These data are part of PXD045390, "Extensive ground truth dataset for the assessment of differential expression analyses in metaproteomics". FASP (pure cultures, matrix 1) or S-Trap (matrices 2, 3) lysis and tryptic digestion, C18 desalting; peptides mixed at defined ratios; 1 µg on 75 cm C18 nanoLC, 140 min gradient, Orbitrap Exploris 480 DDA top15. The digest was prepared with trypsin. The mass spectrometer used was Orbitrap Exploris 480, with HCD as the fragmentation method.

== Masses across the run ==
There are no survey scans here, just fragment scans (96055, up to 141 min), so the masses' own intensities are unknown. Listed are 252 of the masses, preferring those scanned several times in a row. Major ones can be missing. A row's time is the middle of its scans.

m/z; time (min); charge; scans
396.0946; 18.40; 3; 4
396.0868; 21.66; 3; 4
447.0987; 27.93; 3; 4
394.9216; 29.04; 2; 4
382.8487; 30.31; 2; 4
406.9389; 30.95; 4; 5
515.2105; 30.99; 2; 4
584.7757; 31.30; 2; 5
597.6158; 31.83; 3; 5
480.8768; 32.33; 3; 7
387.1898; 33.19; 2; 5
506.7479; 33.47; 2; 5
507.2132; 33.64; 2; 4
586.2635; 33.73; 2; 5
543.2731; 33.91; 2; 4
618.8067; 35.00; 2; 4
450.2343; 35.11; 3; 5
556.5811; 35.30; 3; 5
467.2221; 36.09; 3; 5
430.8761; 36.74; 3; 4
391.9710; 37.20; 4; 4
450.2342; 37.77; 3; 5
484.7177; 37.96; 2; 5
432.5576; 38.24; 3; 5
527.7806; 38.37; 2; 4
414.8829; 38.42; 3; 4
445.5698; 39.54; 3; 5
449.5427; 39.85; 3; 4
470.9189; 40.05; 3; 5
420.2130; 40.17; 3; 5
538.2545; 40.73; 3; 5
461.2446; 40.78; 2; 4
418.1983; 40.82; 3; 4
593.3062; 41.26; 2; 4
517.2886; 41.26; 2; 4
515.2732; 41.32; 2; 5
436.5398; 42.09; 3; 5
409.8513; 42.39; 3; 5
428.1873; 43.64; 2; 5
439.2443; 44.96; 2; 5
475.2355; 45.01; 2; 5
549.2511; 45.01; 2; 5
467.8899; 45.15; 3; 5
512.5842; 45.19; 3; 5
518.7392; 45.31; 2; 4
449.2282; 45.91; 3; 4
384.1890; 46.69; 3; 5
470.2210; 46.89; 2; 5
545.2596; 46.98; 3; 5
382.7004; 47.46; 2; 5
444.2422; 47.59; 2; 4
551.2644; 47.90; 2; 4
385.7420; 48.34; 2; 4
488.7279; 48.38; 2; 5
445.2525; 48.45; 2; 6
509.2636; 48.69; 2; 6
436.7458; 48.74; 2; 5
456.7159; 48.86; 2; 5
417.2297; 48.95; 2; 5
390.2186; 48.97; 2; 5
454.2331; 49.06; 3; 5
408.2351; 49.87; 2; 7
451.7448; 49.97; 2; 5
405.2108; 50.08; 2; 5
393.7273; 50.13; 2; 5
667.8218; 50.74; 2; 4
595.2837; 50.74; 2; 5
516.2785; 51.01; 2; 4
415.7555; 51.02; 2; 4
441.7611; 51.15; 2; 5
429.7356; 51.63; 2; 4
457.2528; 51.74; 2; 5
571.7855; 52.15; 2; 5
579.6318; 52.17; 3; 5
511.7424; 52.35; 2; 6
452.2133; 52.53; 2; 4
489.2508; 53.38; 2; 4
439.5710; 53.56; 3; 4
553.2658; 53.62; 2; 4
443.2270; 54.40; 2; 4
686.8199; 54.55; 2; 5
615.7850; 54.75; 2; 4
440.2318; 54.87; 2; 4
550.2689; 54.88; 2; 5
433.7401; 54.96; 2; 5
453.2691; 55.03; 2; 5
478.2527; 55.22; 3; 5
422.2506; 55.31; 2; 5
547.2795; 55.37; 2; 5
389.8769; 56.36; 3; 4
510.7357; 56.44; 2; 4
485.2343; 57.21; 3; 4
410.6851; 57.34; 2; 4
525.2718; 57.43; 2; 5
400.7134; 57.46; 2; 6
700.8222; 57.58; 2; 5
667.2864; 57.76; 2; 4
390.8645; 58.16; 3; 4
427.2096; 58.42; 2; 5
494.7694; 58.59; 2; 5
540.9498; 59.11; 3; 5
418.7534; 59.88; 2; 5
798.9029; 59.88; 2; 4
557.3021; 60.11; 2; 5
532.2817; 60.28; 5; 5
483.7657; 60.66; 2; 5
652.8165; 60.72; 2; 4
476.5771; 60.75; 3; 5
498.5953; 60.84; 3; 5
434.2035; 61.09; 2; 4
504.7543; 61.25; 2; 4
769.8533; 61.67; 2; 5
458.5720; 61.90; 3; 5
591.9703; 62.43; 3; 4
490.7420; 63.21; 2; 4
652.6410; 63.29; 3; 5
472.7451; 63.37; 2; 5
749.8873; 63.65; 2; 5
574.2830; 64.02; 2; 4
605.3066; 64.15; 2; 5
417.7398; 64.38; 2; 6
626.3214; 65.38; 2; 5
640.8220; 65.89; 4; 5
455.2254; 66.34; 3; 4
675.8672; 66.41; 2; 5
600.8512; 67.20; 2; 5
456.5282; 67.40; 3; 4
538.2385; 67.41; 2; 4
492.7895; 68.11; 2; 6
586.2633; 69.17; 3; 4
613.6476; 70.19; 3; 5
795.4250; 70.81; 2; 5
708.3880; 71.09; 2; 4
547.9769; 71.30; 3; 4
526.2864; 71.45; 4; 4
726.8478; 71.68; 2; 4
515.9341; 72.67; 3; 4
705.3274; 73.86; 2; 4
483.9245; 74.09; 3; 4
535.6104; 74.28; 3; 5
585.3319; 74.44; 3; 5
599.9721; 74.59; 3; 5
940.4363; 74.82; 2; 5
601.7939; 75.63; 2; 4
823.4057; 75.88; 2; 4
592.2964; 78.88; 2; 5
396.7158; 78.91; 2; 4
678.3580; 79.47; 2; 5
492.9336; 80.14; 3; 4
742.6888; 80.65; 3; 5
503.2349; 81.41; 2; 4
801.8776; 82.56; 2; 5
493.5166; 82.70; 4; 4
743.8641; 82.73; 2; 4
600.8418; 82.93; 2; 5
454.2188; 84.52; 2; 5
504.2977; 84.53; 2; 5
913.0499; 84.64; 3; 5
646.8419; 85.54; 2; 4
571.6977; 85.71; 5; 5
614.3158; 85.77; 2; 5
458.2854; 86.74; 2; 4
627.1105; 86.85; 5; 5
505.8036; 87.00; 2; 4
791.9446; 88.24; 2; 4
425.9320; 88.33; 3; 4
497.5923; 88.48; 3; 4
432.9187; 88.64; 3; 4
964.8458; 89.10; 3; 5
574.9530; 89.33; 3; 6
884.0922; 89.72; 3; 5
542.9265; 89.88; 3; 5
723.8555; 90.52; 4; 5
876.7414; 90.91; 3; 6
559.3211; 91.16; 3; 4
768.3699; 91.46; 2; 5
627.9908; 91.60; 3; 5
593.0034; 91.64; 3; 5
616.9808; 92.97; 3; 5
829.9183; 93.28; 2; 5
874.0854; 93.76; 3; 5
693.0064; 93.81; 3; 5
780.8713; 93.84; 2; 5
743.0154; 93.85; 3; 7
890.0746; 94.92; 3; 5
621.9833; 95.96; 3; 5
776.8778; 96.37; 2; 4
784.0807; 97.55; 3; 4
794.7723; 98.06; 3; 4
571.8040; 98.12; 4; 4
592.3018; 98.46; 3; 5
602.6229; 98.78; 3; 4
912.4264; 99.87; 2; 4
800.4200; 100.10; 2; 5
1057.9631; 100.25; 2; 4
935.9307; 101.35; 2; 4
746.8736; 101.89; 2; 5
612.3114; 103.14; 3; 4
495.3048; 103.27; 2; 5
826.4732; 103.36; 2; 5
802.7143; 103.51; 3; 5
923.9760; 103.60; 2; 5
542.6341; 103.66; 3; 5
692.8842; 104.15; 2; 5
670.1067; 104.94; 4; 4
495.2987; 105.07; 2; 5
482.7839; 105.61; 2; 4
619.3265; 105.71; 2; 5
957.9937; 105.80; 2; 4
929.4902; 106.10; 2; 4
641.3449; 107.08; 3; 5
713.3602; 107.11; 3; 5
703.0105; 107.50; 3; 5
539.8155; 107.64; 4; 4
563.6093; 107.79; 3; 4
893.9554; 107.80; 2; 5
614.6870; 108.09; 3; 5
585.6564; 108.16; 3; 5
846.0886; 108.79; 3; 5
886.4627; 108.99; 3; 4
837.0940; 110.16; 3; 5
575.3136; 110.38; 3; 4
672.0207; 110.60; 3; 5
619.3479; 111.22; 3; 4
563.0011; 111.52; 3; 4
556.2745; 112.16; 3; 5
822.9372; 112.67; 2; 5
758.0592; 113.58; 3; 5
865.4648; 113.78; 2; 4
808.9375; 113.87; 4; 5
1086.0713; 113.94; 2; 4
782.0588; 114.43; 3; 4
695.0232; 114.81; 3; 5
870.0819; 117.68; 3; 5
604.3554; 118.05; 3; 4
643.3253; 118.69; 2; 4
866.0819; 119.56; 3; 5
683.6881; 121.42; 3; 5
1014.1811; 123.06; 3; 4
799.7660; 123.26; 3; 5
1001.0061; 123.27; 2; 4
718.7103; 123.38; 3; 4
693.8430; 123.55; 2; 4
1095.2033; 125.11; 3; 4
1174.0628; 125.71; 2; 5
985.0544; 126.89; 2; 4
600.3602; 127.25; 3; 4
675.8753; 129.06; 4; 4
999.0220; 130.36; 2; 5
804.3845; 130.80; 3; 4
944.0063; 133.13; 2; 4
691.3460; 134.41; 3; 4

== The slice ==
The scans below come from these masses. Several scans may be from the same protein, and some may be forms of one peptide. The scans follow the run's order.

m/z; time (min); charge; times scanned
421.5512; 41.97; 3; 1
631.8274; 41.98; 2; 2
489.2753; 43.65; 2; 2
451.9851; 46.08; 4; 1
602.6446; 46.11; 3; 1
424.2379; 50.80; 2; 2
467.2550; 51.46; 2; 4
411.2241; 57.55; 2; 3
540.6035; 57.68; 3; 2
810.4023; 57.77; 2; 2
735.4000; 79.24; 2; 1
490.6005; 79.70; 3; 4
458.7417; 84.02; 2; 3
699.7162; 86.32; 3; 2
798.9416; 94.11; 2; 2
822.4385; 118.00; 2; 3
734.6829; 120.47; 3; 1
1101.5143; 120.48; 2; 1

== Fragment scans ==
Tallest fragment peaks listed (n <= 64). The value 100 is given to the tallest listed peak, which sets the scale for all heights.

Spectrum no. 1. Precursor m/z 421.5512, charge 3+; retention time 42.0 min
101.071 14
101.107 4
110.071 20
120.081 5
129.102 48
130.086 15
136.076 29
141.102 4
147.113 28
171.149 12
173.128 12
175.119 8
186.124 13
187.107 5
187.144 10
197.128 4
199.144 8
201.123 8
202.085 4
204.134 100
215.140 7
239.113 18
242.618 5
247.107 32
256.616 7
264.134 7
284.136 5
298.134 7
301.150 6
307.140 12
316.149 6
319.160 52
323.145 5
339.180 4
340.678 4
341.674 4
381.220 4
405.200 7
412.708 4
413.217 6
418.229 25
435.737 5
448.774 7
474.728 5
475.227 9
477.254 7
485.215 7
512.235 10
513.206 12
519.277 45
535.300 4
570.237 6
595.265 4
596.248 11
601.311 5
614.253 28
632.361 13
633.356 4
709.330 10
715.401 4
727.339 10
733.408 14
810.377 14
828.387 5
Sequences that fit:
#1 QYTHTLTVDGK (0.99)
Source protein: LipA protein (EHI47_35335, A0A444HJI2, Rhizobium leguminosarum)
Matched peaks: 101.071 -> a1; 101.107 -> immonium K; 110.071 -> immonium H; 129.102 -> y1-H2O; 130.086 -> y1-NH3; 136.076 -> immonium Y; 147.113 -> y1; 173.128 -> int(TV-CO); 186.124 -> y2-H2O; 187.107 -> y2-NH3; 187.144 -> int(TL-CO); 197.128 -> int(TL-H2O); 201.123 -> int(TV); 204.134 -> y2; 215.140 -> int(TL); 239.113 -> int(TH); 256.616 -> b4-H2O++; 264.134 -> a2; 301.150 -> y3-H2O; 307.140 -> b5-H2O++; 316.149 -> b5++; 319.160 -> y3; 418.229 -> y4; 435.737 -> y8++; 477.254 -> y9-H2O++; 513.206 -> b4-NH3; 519.277 -> y5; 614.253 -> b5-NH3; 632.361 -> y6; 715.401 -> y7-H2O; 727.339 -> b6-NH3; 733.408 -> y7; 828.387 -> b7-NH3

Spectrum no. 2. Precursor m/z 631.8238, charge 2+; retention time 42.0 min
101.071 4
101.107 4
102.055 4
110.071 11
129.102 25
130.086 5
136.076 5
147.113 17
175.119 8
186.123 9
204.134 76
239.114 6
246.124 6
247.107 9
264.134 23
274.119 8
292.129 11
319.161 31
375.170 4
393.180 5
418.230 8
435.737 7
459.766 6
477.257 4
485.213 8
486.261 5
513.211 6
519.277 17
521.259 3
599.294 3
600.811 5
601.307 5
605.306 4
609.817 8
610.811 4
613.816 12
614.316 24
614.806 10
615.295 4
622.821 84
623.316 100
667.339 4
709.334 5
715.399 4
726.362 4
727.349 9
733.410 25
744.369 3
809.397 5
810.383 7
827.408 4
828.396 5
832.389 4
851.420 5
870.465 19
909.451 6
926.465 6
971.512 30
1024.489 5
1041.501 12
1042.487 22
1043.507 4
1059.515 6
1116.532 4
The same neutral mass as scan 1, in a different charge state and at about the same time. Shared peaks include that scan's y1, y2, y3, y4, y5, y7 and y8++.
Sequences that fit:
#1 QYTHTLTVDGK (0.99)
Source protein: LipA protein (EHI47_35335, A0A444HJI2, Rhizobium leguminosarum)
Matched peaks: 101.071 -> a1; 101.107 -> immonium K; 110.071 -> immonium H; 129.102 -> y1-H2O; 130.086 -> y1-NH3; 136.076 -> immonium Y; 147.113 -> y1; 186.123 -> y2-H2O; 204.134 -> y2; 239.114 -> int(TH); 264.134 -> a2; 274.119 -> b2-H2O; 292.129 -> b2; 319.161 -> y3; 375.170 -> b3-H2O; 393.180 -> b3; 418.230 -> y4; 435.737 -> y8++; 477.257 -> y9-H2O++; 486.261 -> y9++; 513.211 -> b4-NH3; 519.277 -> y5; 622.821 -> prec-H2O++; 715.399 -> y7-H2O; 726.362 -> b6-H2O; 733.410 -> y7; 744.369 -> b6; 827.408 -> b7-H2O; 870.465 -> y8; 926.465 -> b8-H2O; 971.512 -> y9; 1041.501 -> b9-H2O; 1042.487 -> b9-NH3; 1059.515 -> b9; 1116.532 -> b10

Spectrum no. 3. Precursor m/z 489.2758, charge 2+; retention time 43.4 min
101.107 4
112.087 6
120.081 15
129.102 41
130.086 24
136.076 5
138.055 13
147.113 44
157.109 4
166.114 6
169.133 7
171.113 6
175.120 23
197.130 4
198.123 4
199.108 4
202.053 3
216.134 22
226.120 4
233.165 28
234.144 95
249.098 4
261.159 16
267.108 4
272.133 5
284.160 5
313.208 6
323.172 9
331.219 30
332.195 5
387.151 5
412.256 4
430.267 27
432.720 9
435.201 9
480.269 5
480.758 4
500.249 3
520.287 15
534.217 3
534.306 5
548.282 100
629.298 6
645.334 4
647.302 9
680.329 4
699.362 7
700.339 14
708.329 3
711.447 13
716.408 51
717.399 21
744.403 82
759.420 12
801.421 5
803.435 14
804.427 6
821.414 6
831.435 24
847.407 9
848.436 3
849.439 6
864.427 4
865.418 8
Sequences that fit:
#1 RDYIPVSK (0.99)
Source protein: Citrate synthase (ccsA, Q1MH41, Rhizobium johnstonii)
Matched peaks: 101.107 -> immonium K; 112.087 -> immonium R-NH3; 129.102 -> y1-H2O; 130.086 -> y1-NH3; 136.076 -> immonium Y; 147.113 -> y1; 169.133 -> int(PV-CO); 197.130 -> int(PV); 216.134 -> y2-H2O; 234.144 -> y2; 272.133 -> b2; 284.160 -> int(PVS); 323.172 -> b5++; 412.256 -> y4-H2O; 430.267 -> y4; 435.201 -> b3; 480.269 -> prec-H2O++; 480.758 -> prec-NH3++; 520.287 -> a4; 548.282 -> b4; 645.334 -> b5; 716.408 -> a6; 744.403 -> b6; 803.435 -> y7-H2O; 831.435 -> b7

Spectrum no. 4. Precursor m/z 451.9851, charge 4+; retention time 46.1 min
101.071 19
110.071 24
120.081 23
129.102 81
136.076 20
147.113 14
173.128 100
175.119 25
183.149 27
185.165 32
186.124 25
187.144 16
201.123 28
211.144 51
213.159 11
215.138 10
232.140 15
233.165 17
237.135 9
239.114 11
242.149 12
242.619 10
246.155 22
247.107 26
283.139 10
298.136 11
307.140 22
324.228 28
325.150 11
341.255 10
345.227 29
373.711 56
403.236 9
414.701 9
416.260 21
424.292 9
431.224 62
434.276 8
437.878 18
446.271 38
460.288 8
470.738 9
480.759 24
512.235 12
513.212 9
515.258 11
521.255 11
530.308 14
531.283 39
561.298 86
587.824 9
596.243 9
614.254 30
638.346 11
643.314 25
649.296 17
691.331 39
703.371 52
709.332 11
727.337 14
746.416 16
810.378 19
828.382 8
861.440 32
Sequences that fit:
#1 QYTHTLTVDGKDTVAR (0.99)
Source protein: LipA protein (EHI47_35335, A0A444HJI2, Rhizobium leguminosarum)
Matched peaks: 101.071 -> a1; 110.071 -> immonium H; 136.076 -> immonium Y; 173.128 -> int(TV-CO); 175.119 -> y1; 186.124 -> int(GK); 187.144 -> int(TL-CO); 201.123 -> int(TV); 215.138 -> int(TL); 239.114 -> int(TH); 246.155 -> y2; 307.140 -> b5-H2O++; 345.227 -> y3; 373.711 -> y7++; 414.701 -> b7-NH3++; 431.224 -> y8++; 446.271 -> y4; 480.759 -> y9++; 513.212 -> b4-NH3; 521.255 -> b9-H2O++; 531.283 -> y10++; 561.298 -> y5; 587.824 -> y11++; 614.254 -> b5-NH3; 638.346 -> y12++; 727.337 -> b6-NH3; 746.416 -> y7; 828.382 -> b7-NH3; 861.440 -> y8

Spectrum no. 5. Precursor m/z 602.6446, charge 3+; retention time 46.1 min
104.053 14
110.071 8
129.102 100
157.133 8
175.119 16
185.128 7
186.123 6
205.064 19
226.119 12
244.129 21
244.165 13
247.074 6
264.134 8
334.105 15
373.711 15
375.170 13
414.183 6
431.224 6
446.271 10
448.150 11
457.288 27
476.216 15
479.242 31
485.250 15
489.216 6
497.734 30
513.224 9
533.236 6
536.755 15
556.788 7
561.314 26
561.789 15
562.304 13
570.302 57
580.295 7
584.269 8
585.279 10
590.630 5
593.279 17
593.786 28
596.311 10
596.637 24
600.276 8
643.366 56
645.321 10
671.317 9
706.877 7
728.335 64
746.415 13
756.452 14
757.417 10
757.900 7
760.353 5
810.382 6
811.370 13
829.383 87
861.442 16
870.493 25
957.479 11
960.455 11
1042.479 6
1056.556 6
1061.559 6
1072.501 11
Sequences that fit:
#1 QYTHTLTVDGKDTVAR with an M+1 precursor (0.90)
Source protein: LipA protein (EHI47_35335, A0A444HJI2, Rhizobium leguminosarum)
Matched peaks: 110.071 -> immonium H; 175.119 -> y1; 264.134 -> a2; 373.711 -> y7++; 375.170 -> b3-H2O; 431.224 -> y8++; 446.271 -> y4; 596.311 -> prec-H2O+++; 596.637 -> prec-NH3+++; 706.877 -> y13++; 746.415 -> y7; 861.442 -> y8; 1042.479 -> b9-NH3; 1061.559 -> y10

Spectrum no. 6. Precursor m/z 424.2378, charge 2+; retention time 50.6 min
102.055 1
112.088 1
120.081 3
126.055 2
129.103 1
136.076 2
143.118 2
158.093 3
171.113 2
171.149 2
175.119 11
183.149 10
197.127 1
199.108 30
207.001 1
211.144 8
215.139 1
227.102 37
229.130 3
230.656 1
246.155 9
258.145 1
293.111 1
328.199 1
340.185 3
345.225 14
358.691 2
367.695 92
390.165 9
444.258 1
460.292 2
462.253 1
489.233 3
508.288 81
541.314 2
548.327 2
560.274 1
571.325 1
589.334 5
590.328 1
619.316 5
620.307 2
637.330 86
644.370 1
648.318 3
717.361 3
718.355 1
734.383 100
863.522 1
Sequences that fit:
#1 IPEYVAR (0.99)
Source protein: Citrate synthase (ccsA, Q1MH41, Rhizobium johnstonii)
Matched peaks: 102.055 -> immonium E; 112.088 -> immonium R-NH3; 136.076 -> immonium Y; 143.118 -> int(VA-CO); 158.093 -> y1-NH3; 171.113 -> int(VA); 175.119 -> y1; 183.149 -> a2; 199.108 -> int(PE-CO); 211.144 -> b2; 227.102 -> int(PE); 229.130 -> y2-NH3; 246.155 -> y2; 293.111 -> int(EY); 328.199 -> y3-NH3; 340.185 -> b3; 345.225 -> y3; 358.691 -> y6-H2O++; 367.695 -> y6++; 390.165 -> int(PEY); 489.233 -> int(PEYV); 508.288 -> y4; 560.274 -> int(PEYVA); 619.316 -> y5-H2O; 620.307 -> y5-NH3; 637.330 -> y5; 717.361 -> y6-NH3; 734.383 -> y6

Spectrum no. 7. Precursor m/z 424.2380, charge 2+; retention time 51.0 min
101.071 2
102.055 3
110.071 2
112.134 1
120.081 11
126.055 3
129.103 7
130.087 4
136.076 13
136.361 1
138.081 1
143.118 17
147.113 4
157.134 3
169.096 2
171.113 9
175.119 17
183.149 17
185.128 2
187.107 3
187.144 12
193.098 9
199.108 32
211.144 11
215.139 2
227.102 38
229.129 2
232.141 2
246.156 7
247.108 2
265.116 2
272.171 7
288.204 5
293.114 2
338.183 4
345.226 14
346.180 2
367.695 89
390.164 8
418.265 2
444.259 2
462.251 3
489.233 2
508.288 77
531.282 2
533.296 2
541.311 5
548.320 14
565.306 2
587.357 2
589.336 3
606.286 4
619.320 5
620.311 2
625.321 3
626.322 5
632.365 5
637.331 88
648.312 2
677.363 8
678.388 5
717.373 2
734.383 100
The same precursor as scan 6 and at about the same time. Recurring here: that scan's b2, y1, y2, y3, y4, y5, y6 and y6++.
Sequences that fit:
#1 IPEYVAR (0.99)
Source protein: Citrate synthase (ccsA, Q1MH41, Rhizobium johnstonii)
Matched peaks: 102.055 -> immonium E; 136.076 -> immonium Y; 143.118 -> int(VA-CO); 171.113 -> int(VA); 175.119 -> y1; 183.149 -> a2; 199.108 -> int(PE-CO); 211.144 -> b2; 227.102 -> int(PE); 229.129 -> y2-NH3; 246.156 -> y2; 265.116 -> int(EY-CO); 293.114 -> int(EY); 345.226 -> y3; 367.695 -> y6++; 390.164 -> int(PEY); 489.233 -> int(PEYV); 508.288 -> y4; 619.320 -> y5-H2O; 637.331 -> y5; 734.383 -> y6

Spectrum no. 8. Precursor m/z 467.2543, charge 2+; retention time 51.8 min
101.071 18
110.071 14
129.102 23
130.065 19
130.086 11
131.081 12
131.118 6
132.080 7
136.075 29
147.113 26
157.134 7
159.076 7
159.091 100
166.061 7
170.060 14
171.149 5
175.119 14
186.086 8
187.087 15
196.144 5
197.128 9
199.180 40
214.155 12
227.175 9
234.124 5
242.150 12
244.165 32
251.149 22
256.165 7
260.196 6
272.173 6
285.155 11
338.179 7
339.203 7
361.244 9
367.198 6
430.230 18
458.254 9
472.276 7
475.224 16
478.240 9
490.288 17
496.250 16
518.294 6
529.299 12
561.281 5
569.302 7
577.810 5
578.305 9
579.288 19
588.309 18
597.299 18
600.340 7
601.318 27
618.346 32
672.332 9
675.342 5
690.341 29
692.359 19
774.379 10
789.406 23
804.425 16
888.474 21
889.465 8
Sequences that fit:
#1 QLYVGEPK (0.99)
Source protein: Citrate synthase (ccsA, Q1MH41, Rhizobium johnstonii)
Matched peaks: 101.071 -> a1; 129.102 -> y1-H2O; 130.086 -> y1-NH3; 136.075 -> immonium Y; 147.113 -> y1; 214.155 -> a2; 242.150 -> b2; 244.165 -> y2; 430.230 -> y4; 458.254 -> prec-H2O++; 529.299 -> y5; 672.332 -> b6-H2O; 675.342 -> y6-NH3; 690.341 -> b6; 692.359 -> y6
Another precursor seems to contribute: LHSSATWQETLK/3 at m/z 467.58, with 251.149 -> b2; 260.196 -> y2; 338.179 -> b3; 361.244 -> y3; 490.288 -> y4; 496.250 -> b5; 597.299 -> b6; 618.346 -> y5; 804.425 -> y6

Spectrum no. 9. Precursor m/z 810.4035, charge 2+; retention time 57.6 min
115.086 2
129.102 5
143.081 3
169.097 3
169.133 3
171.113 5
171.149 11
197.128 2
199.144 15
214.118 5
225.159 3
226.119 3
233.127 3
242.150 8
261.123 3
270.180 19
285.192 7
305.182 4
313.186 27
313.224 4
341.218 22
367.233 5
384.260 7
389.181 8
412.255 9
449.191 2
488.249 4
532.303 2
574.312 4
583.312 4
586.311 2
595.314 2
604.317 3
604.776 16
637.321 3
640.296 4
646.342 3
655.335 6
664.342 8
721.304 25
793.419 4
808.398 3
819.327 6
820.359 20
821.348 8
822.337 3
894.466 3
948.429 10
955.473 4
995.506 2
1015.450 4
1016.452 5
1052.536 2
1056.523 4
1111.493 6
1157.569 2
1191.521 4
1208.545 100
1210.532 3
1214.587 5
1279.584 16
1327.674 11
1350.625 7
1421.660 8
Sequences that fit:
#1 VVAAAPYQVGSQNC[Carbamidomethyl]R (0.99)
Source protein: LipA protein (EHI47_35335, A0A444HJI2, Rhizobium leguminosarum)
Matched peaks: 115.086 -> int(AA-CO); 143.081 -> int(AA); 169.097 -> int(AP); 171.113 -> int(VA); 171.149 -> a2; 199.144 -> b2; 214.118 -> int(AAA); 233.127 -> int(PY-CO); 242.150 -> int(VAA); 261.123 -> int(PY); 270.180 -> b3; 313.186 -> int(VAAA); 313.224 -> a4; 341.218 -> b4; 384.260 -> a5; 389.181 -> int(PYQ); 412.255 -> b5; 449.191 -> y3; 488.249 -> int(PYQV); 604.776 -> y10++; 640.296 -> y11++; 721.304 -> y6; 948.429 -> y8; 1111.493 -> y9; 1191.521 -> y10-NH3; 1208.545 -> y10; 1279.584 -> y11; 1350.625 -> y12; 1421.660 -> y13

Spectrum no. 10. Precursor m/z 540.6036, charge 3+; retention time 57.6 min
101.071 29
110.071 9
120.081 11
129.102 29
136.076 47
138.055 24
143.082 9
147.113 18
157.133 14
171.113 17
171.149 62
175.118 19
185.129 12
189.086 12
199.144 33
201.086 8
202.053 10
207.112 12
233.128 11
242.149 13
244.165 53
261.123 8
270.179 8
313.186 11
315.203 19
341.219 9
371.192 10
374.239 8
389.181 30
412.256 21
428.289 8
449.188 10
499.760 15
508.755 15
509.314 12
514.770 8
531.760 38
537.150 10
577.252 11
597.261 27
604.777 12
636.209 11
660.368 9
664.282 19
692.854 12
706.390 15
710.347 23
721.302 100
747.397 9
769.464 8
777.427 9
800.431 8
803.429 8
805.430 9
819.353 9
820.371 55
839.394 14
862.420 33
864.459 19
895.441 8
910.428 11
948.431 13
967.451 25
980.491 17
Same neutral mass as scan 9, in a different charge state and at about the same time. Recurring here: scan 9's b2, b3, b4, b5, y3, y6, y8 and y10++.
Sequences that fit:
#1 VVAAAPYQVGSQNC[Carbamidomethyl]R (0.99)
Source protein: LipA protein (EHI47_35335, A0A444HJI2, Rhizobium leguminosarum)
Matched peaks: 101.071 -> immonium Q; 136.076 -> immonium Y; 171.149 -> a2; 175.118 -> y1; 199.144 -> b2; 270.179 -> b3; 313.186 -> int(VAAA); 341.219 -> b4; 389.181 -> int(PYQ); 412.256 -> b5; 449.188 -> y3; 509.314 -> b6; 577.252 -> y4; 604.777 -> y10++; 664.282 -> y5; 721.302 -> y6; 800.431 -> b8; 820.371 -> y7; 948.431 -> y8
Another precursor seems to contribute: LGAEISDGYR/2 at m/z 540.77, with 171.113 -> b2; 242.149 -> b3; 371.192 -> b4; 597.261 -> y5; 710.347 -> y6; 839.394 -> y7; 910.428 -> y8; 967.451 -> y9

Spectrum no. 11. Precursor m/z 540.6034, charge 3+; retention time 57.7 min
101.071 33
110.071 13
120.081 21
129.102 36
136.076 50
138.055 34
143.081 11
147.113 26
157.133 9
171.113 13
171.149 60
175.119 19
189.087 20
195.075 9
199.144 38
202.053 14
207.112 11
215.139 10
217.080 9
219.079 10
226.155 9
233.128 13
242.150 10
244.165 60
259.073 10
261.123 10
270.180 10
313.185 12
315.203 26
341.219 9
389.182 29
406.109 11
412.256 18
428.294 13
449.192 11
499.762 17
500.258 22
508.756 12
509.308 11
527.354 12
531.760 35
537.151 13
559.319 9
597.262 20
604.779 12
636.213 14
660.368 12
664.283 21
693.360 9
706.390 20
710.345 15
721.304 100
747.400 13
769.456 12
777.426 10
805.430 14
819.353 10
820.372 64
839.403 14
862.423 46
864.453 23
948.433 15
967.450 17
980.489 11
Same precursor as scan 10 and at about the same time. Recurring here: scan 10's b6, y1, y3, y5, y6, y7, y8 and y10++.
Sequences that fit:
#1 VVAAAPYQVGSQNC[Carbamidomethyl]R (0.99)
Source protein: LipA protein (EHI47_35335, A0A444HJI2, Rhizobium leguminosarum)
Matched peaks: 101.071 -> immonium Q; 136.076 -> immonium Y; 171.149 -> a2; 175.119 -> y1; 199.144 -> b2; 270.180 -> b3; 313.185 -> int(VAAA); 341.219 -> b4; 389.182 -> int(PYQ); 412.256 -> b5; 449.192 -> y3; 509.308 -> b6; 604.779 -> y10++; 664.283 -> y5; 721.304 -> y6; 820.372 -> y7; 948.433 -> y8
Another precursor seems to contribute: LGAEISDGYR/2 at m/z 540.77, with 171.113 -> b2; 242.150 -> b3; 597.262 -> y5; 710.345 -> y6; 967.450 -> y9

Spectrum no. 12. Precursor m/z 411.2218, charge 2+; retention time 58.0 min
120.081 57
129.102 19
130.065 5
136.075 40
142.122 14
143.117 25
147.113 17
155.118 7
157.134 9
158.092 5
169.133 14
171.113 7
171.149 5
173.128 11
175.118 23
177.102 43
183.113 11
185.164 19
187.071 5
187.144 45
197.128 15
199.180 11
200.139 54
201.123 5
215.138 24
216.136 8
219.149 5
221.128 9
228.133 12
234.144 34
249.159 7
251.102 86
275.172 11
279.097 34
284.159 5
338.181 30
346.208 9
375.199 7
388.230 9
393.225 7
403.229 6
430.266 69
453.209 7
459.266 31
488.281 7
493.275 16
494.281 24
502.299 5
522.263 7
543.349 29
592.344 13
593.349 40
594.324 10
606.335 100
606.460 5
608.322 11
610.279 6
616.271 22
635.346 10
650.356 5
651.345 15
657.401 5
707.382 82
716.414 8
Compared with scan 3, this peptide measures about 156.11 Da lighter. Recurring here: that scan's y1, y2 and y4. Shifted by that mass: scan 3's b3 to 279.097 (b2 here).
Sequences that fit:
#1 DYIPVSK (0.95)
Source protein: Citrate synthase (ccsA, Q1MH41, Rhizobium johnstonii)
Matched peaks: 129.102 -> y1-H2O; 136.075 -> immonium Y; 147.113 -> y1; 216.136 -> y2-H2O; 234.144 -> y2; 251.102 -> a2; 279.097 -> b2; 284.159 -> int(PVS); 430.266 -> y4; 543.349 -> y5
Another precursor seems to contribute: NLVFAGAK/2 at m/z 410.24, with 228.133 -> b2; 275.172 -> y3; 346.208 -> y4; 493.275 -> y5; 592.344 -> y6

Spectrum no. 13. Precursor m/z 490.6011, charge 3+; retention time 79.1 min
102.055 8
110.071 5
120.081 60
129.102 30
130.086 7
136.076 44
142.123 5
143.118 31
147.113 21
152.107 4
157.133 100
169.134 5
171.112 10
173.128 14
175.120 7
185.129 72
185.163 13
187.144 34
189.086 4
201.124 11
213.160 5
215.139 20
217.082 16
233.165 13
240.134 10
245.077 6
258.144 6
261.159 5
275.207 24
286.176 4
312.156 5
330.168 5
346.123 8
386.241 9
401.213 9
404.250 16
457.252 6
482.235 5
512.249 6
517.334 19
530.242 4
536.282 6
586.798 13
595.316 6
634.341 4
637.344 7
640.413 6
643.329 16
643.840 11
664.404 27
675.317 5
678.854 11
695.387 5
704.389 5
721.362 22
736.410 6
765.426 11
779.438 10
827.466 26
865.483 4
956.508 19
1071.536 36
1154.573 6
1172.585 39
Sequences that fit:
#1 IALTDEYFIEKK (0.99)
Source protein: Citrate synthase (ccsA, Q1MH41, Rhizobium johnstonii)
Matched peaks: 102.055 -> immonium E; 120.081 -> immonium F; 129.102 -> y1-H2O; 130.086 -> y1-NH3; 136.076 -> immonium Y; 147.113 -> y1; 157.133 -> a2; 185.129 -> b2; 187.144 -> int(LT-CO); 189.086 -> int(TD-CO); 215.139 -> int(LT); 217.082 -> int(TD); 233.165 -> int(FI-CO); 240.134 -> int(EK-H2O); 245.077 -> int(DE); 258.144 -> int(EK); 261.159 -> int(FI); 275.207 -> y2; 286.176 -> int(ALT); 312.156 -> int(LTD-H2O); 330.168 -> int(LTD); 346.123 -> int(TDE); 386.241 -> y3-H2O; 404.250 -> y3; 517.334 -> y4; 586.798 -> y9++; 643.329 -> b6; 664.404 -> y5; 678.854 -> y11++; 827.466 -> y6; 956.508 -> y7; 1071.536 -> y8; 1154.573 -> y9-H2O; 1172.585 -> y9

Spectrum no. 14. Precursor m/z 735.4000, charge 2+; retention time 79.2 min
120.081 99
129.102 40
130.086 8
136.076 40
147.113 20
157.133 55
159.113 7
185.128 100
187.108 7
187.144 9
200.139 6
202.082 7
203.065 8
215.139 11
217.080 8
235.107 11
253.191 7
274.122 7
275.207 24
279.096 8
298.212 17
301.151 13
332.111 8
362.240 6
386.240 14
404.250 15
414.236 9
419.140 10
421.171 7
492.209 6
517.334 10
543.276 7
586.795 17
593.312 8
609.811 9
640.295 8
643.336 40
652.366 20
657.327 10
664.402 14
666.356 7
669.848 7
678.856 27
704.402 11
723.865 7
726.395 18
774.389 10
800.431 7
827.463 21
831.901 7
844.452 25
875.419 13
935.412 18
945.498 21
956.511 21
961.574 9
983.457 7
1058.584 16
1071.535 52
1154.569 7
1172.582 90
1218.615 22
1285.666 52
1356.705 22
The same neutral mass as scan 13, at another charge and at about the same time. The peaks in common include that scan's y4, y5, y6, y7, y8, y9, y9++ and y11++.
Sequences that fit:
#1 IALTDEYFIEKK (0.99)
Source protein: Citrate synthase (ccsA, Q1MH41, Rhizobium johnstonii)
Matched peaks: 120.081 -> immonium F; 129.102 -> y1-H2O; 130.086 -> y1-NH3; 136.076 -> immonium Y; 147.113 -> y1; 157.133 -> a2; 185.128 -> b2; 187.144 -> int(LT-CO); 215.139 -> int(LT); 217.080 -> int(TD); 275.207 -> y2; 298.212 -> b3; 386.240 -> y3-H2O; 404.250 -> y3; 414.236 -> y6++; 517.334 -> y4; 586.795 -> y9++; 664.402 -> y5; 669.848 -> y11-H2O++; 678.856 -> y11++; 726.395 -> prec-H2O++; 827.463 -> y6; 956.511 -> y7; 1071.535 -> y8; 1154.569 -> y9-H2O; 1172.582 -> y9; 1285.666 -> y10; 1356.705 -> y11

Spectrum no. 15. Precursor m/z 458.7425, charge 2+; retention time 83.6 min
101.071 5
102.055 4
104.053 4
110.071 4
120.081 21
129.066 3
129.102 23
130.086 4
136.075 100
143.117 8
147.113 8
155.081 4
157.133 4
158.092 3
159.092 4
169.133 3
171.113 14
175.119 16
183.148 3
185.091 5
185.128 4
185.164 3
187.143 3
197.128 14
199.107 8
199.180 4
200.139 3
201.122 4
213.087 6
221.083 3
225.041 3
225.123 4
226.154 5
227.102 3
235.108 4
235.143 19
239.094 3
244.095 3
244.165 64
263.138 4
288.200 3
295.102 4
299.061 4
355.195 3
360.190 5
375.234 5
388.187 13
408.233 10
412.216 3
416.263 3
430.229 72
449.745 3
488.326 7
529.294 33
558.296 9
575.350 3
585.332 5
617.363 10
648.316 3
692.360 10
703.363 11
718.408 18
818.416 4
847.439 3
Against scan 8, the neutral mass is about 17.02 Da lighter. Shared peaks include scan 8's y1, y2, y4, y5 and y6. Shifted by that mass: scan 8's b2 to 225.123.
Sequences that fit:
#1 [Gln->pyro-Glu]-QLYVGEPK (0.99)
Source protein: Citrate synthase (ccsA, Q1MH41, Rhizobium johnstonii)
Matched peaks: 101.071 -> immonium Q; 102.055 -> immonium E; 129.102 -> y1-H2O; 130.086 -> y1-NH3; 136.075 -> immonium Y; 147.113 -> y1; 197.128 -> a2; 199.107 -> int(EP-CO); 225.123 -> b2; 226.154 -> y2-H2O; 227.102 -> int(EP); 235.143 -> int(YV-CO); 244.165 -> y2; 263.138 -> int(YV); 355.195 -> y3-H2O; 360.190 -> a3; 388.187 -> b3; 412.216 -> y4-H2O; 430.229 -> y4; 529.294 -> y5; 692.360 -> y6

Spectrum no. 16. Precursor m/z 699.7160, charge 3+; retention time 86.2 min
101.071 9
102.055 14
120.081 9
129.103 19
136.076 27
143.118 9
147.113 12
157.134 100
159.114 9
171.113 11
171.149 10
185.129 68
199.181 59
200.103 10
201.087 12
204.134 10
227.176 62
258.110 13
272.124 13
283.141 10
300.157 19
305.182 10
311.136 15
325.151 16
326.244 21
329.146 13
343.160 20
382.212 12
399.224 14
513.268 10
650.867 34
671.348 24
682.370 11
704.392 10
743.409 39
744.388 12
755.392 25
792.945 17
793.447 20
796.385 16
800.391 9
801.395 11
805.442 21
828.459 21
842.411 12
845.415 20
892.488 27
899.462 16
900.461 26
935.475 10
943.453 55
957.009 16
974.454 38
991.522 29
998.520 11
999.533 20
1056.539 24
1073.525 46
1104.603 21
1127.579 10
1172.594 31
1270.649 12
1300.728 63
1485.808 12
Sequences that fit:
#1 ALEGAAVGQPVLWTGKDVTGK (0.99)
Source protein: LipA protein (EHI47_35335, A0A444HJI2, Rhizobium leguminosarum)
Matched peaks: 101.071 -> immonium Q; 102.055 -> immonium E; 129.103 -> y1-H2O; 147.113 -> y1; 157.134 -> a2; 185.129 -> b2; 200.103 -> int(GAA); 204.134 -> y2; 258.110 -> int(EGA); 283.141 -> int(GQP); 300.157 -> int(LEG); 305.182 -> y3; 329.146 -> int(EGAA); 513.268 -> b6; 650.867 -> y12++; 704.392 -> y7; 743.409 -> y14++; 792.945 -> y15++; 793.447 -> y15++ isotope; 805.442 -> y8; 828.459 -> y16++; 892.488 -> y18++; 957.009 -> y19++; 991.522 -> y9; 1104.603 -> y10; 1300.728 -> y12; 1485.808 -> y14
Another precursor seems to contribute: EAAAIFDQTSFAK/2 at m/z 699.85, with 201.087 -> b2; 272.124 -> b3; 343.160 -> b4; 796.385 -> y7; 943.453 -> y8; 1056.539 -> y9; 1127.579 -> y10

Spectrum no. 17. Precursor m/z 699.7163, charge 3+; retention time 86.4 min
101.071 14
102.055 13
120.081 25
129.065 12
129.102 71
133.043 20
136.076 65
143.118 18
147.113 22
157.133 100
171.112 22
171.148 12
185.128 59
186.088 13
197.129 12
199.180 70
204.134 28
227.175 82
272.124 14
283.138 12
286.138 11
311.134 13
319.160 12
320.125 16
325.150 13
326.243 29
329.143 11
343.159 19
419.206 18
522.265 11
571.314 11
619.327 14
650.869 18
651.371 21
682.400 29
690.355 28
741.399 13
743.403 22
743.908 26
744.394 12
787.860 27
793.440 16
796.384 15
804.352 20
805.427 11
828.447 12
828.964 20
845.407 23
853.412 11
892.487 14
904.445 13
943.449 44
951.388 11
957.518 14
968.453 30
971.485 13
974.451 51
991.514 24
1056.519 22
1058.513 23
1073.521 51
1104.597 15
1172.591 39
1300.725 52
The same precursor as scan 16 and at about the same time. Recurring here: that scan's y8, y9, y10, y12, y12++, y14++, y16++ and y18++.
Sequences that fit:
#1 ALEGAAVGQPVLWTGKDVTGK (0.99)
Source protein: LipA protein (EHI47_35335, A0A444HJI2, Rhizobium leguminosarum)
Matched peaks: 101.071 -> immonium Q; 102.055 -> immonium E; 129.102 -> y1-H2O; 147.113 -> y1; 157.133 -> a2; 185.128 -> b2; 204.134 -> y2; 283.138 -> int(GQP); 329.143 -> int(EGAA); 650.869 -> y12++; 651.371 -> y12++ isotope; 743.403 -> y14++; 743.908 -> y14++ isotope; 805.427 -> y8; 828.447 -> y16++; 892.487 -> y18++; 991.514 -> y9; 1104.597 -> y10; 1300.725 -> y12
Another precursor seems to contribute: ILVVEDDVNLNR/2 at m/z 699.88, with 227.175 -> b2; 326.243 -> b3; 845.407 -> y7; 974.451 -> y8; 1073.521 -> y9; 1172.591 -> y10

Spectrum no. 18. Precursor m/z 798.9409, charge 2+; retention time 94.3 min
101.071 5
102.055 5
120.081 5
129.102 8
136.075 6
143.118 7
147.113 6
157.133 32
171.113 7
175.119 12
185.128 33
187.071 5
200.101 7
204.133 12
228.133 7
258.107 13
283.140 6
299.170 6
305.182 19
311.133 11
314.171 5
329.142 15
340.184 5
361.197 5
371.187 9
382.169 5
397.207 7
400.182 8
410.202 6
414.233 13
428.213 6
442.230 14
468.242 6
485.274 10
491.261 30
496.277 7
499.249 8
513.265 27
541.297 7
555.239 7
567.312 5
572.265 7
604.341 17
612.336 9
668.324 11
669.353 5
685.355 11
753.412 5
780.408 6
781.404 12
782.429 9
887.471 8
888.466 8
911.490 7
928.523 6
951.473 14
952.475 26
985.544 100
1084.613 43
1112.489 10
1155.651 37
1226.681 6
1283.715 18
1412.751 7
Relative to scan 16, this peptide measures about 500.26 Da lighter. Recurring here: scan 16's b2, b6, y1, y2 and y3. Moved by the same mass: scan 16's y9 to 491.261 (y4 here), y10 to 604.341 (y5 here), y14 to 985.544 (y9 here).
Sequences that fit:
#1 ALEGAAVGQPVLWTGK (0.99)
Source protein: LipA protein (EHI47_35335, A0A444HJI2, Rhizobium leguminosarum)
Matched peaks: 101.071 -> immonium Q; 102.055 -> immonium E; 129.102 -> y1-H2O; 143.118 -> int(AV-CO); 147.113 -> y1; 157.133 -> a2; 171.113 -> int(AV); 185.128 -> b2; 187.071 -> int(EG); 200.101 -> int(GAA); 204.133 -> y2; 228.133 -> int(AVG); 258.107 -> int(EGA); 283.140 -> int(GQP); 299.170 -> int(GAAV); 305.182 -> y3; 314.171 -> b3; 371.187 -> b4; 414.233 -> a5; 442.230 -> b5; 485.274 -> a6; 491.261 -> y4; 513.265 -> b6; 604.341 -> y5; 612.336 -> b7; 669.353 -> b8; 911.490 -> y8-NH3; 928.523 -> y8; 985.544 -> y9; 1084.613 -> y10; 1155.651 -> y11; 1226.681 -> y12; 1283.715 -> y13; 1412.751 -> y14

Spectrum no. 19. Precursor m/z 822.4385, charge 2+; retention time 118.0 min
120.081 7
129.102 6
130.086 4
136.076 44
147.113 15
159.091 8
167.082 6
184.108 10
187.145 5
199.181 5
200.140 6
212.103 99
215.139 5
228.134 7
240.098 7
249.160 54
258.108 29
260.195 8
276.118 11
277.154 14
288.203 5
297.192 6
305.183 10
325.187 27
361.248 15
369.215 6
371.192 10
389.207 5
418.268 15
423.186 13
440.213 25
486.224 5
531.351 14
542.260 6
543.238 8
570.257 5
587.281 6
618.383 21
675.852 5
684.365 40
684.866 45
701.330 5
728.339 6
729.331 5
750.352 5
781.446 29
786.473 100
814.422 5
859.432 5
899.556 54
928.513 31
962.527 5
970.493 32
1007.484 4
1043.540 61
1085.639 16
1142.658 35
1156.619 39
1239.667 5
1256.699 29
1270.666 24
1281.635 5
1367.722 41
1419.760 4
Sequences that fit:
#1 LYPNIDFYSGITLK (0.99)
Source protein: Citrate synthase (ccsA, Q1MH41, Rhizobium johnstonii)
Matched peaks: 120.081 -> immonium F; 129.102 -> y1-H2O; 130.086 -> y1-NH3; 136.076 -> immonium Y; 147.113 -> y1; 249.160 -> a2; 260.195 -> y2; 277.154 -> b2; 325.187 -> int(PNI); 361.248 -> y3; 440.213 -> int(PNID); 531.351 -> y5; 587.281 -> int(PNIDF); 618.383 -> y6; 675.852 -> y12-NH3++; 684.365 -> y12++; 684.866 -> y12++ isotope; 750.352 -> int(PNIDFY); 781.446 -> y7; 928.513 -> y8; 1043.540 -> y9; 1156.619 -> y10; 1270.666 -> y11; 1367.722 -> y12

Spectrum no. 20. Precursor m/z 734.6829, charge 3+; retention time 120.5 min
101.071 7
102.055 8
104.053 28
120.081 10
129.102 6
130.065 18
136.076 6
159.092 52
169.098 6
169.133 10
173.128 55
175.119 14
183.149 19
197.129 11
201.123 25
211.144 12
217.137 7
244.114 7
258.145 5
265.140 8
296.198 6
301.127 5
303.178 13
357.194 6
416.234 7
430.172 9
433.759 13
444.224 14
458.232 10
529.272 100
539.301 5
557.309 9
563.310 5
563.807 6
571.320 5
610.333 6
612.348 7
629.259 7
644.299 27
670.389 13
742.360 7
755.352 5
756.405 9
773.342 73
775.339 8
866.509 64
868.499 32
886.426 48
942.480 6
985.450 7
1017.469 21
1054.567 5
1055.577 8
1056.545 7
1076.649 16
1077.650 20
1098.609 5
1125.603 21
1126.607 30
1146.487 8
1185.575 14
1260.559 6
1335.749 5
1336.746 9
Sequences that fit:
#1 TVGWIAQWNEMIEDPEQR (0.99)
Source protein: Citrate synthase (ccsA, Q1MH41, Rhizobium johnstonii)
Matched peaks: 101.071 -> immonium Q; 102.055 -> immonium E; 104.053 -> immonium M; 159.092 -> immonium W; 173.128 -> a2; 175.119 -> y1; 201.123 -> b2; 258.145 -> b3; 265.140 -> y4++; 301.127 -> int(WN); 303.178 -> y2; 357.194 -> int(GWI); 430.172 -> int(WNE); 444.224 -> b4; 529.272 -> y4; 539.301 -> b5-H2O; 557.309 -> b5; 610.333 -> b6-H2O; 644.299 -> y5; 756.405 -> b7; 773.342 -> y6; 886.426 -> y7; 942.480 -> b8; 1017.469 -> y8; 1185.575 -> b10; 1260.559 -> y10
Another precursor seems to contribute: TGERPTLLWAPIPVVLPGER/3 at m/z 734.42, with 458.232 -> y4; 571.320 -> y5; 670.389 -> y6; 866.509 -> y8; 1054.567 -> b9; 1076.649 -> y10; 1125.603 -> b10; 1335.749 -> b12

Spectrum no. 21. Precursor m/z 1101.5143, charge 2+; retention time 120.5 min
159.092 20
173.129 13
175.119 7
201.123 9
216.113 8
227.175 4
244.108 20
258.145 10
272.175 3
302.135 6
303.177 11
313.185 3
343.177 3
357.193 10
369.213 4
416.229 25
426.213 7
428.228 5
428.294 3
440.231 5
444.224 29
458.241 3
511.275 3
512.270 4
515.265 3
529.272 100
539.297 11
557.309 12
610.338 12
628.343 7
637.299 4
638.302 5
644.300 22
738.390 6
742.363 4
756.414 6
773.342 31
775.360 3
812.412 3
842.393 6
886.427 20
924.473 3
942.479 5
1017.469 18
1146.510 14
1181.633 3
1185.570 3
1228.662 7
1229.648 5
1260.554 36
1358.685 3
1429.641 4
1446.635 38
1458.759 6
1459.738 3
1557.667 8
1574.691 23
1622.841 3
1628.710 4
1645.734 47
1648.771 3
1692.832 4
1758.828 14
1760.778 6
Same neutral mass as scan 20, at another charge and at about the same time. Shared peaks include that scan's y1, y2, y4, y5, y6, y7, y8 and y10.
Sequences that fit:
#1 TVGWIAQWNEMIEDPEQR (0.99)
Source protein: Citrate synthase (ccsA, Q1MH41, Rhizobium johnstonii)
Matched peaks: 159.092 -> immonium W; 173.129 -> a2; 175.119 -> y1; 201.123 -> b2; 216.113 -> int(GW-CO); 244.108 -> int(GW); 258.145 -> b3; 303.177 -> y2; 313.185 -> int(IAQ); 343.177 -> int(VGW); 357.193 -> int(GWI); 416.229 -> a4; 426.213 -> b4-H2O; 428.228 -> int(GWIA); 444.224 -> b4; 529.272 -> y4; 539.297 -> b5-H2O; 557.309 -> b5; 610.338 -> b6-H2O; 628.343 -> b6; 644.300 -> y5; 738.390 -> b7-H2O; 773.342 -> y6; 886.427 -> y7; 924.473 -> b8-H2O; 942.479 -> b8; 1017.469 -> y8; 1146.510 -> y9; 1185.570 -> b10; 1260.554 -> y10; 1446.635 -> y11; 1557.667 -> y12-NH3; 1574.691 -> y12; 1628.710 -> y13-NH3; 1645.734 -> y13; 1758.828 -> y14

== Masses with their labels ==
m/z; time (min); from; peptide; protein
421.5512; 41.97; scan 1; QYTHTLTVDGK; LipA protein (A0A444HJI2)
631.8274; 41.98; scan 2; QYTHTLTVDGK; LipA protein (A0A444HJI2)
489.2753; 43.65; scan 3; RDYIPVSK; ccsA
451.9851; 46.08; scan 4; QYTHTLTVDGKDTVAR; LipA protein (A0A444HJI2)
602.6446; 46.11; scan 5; QYTHTLTVDGKDTVAR with an M+1 precursor; LipA protein (A0A444HJI2)
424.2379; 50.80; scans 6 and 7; IPEYVAR; ccsA
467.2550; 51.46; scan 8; QLYVGEPK; ccsA
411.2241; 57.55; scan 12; DYIPVSK; ccsA
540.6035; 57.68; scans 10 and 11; VVAAAPYQVGSQNC[Carbamidomethyl]R; LipA protein (A0A444HJI2)
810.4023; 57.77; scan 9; VVAAAPYQVGSQNC[Carbamidomethyl]R; LipA protein (A0A444HJI2)
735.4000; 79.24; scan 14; IALTDEYFIEKK; ccsA
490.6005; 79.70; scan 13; IALTDEYFIEKK; ccsA
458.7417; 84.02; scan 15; [Gln->pyro-Glu]-QLYVGEPK; ccsA
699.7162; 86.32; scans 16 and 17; ALEGAAVGQPVLWTGKDVTGK; LipA protein (A0A444HJI2)
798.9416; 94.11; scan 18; ALEGAAVGQPVLWTGK; LipA protein (A0A444HJI2)
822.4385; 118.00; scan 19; LYPNIDFYSGITLK; ccsA
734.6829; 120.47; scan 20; TVGWIAQWNEMIEDPEQR; ccsA
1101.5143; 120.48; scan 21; TVGWIAQWNEMIEDPEQR; ccsA

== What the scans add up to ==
- Scans 1, 2, 4, 5, 9, 10, 11, 16, 17 and 18: 5 peptides of LipA protein (EHI47_35335, A0A444HJI2, Rhizobium leguminosarum). These scans cover residues 81-132 of its 146 residues.
- Scans 3, 6, 7, 8, 12, 13, 14, 15, 19, 20 and 21: 7 peptides of Citrate synthase (ccsA, Q1MH41, Rhizobium johnstonii). These scans cover residues 285-291, 347-372, 390-407 and 413-428 of its 429 residues.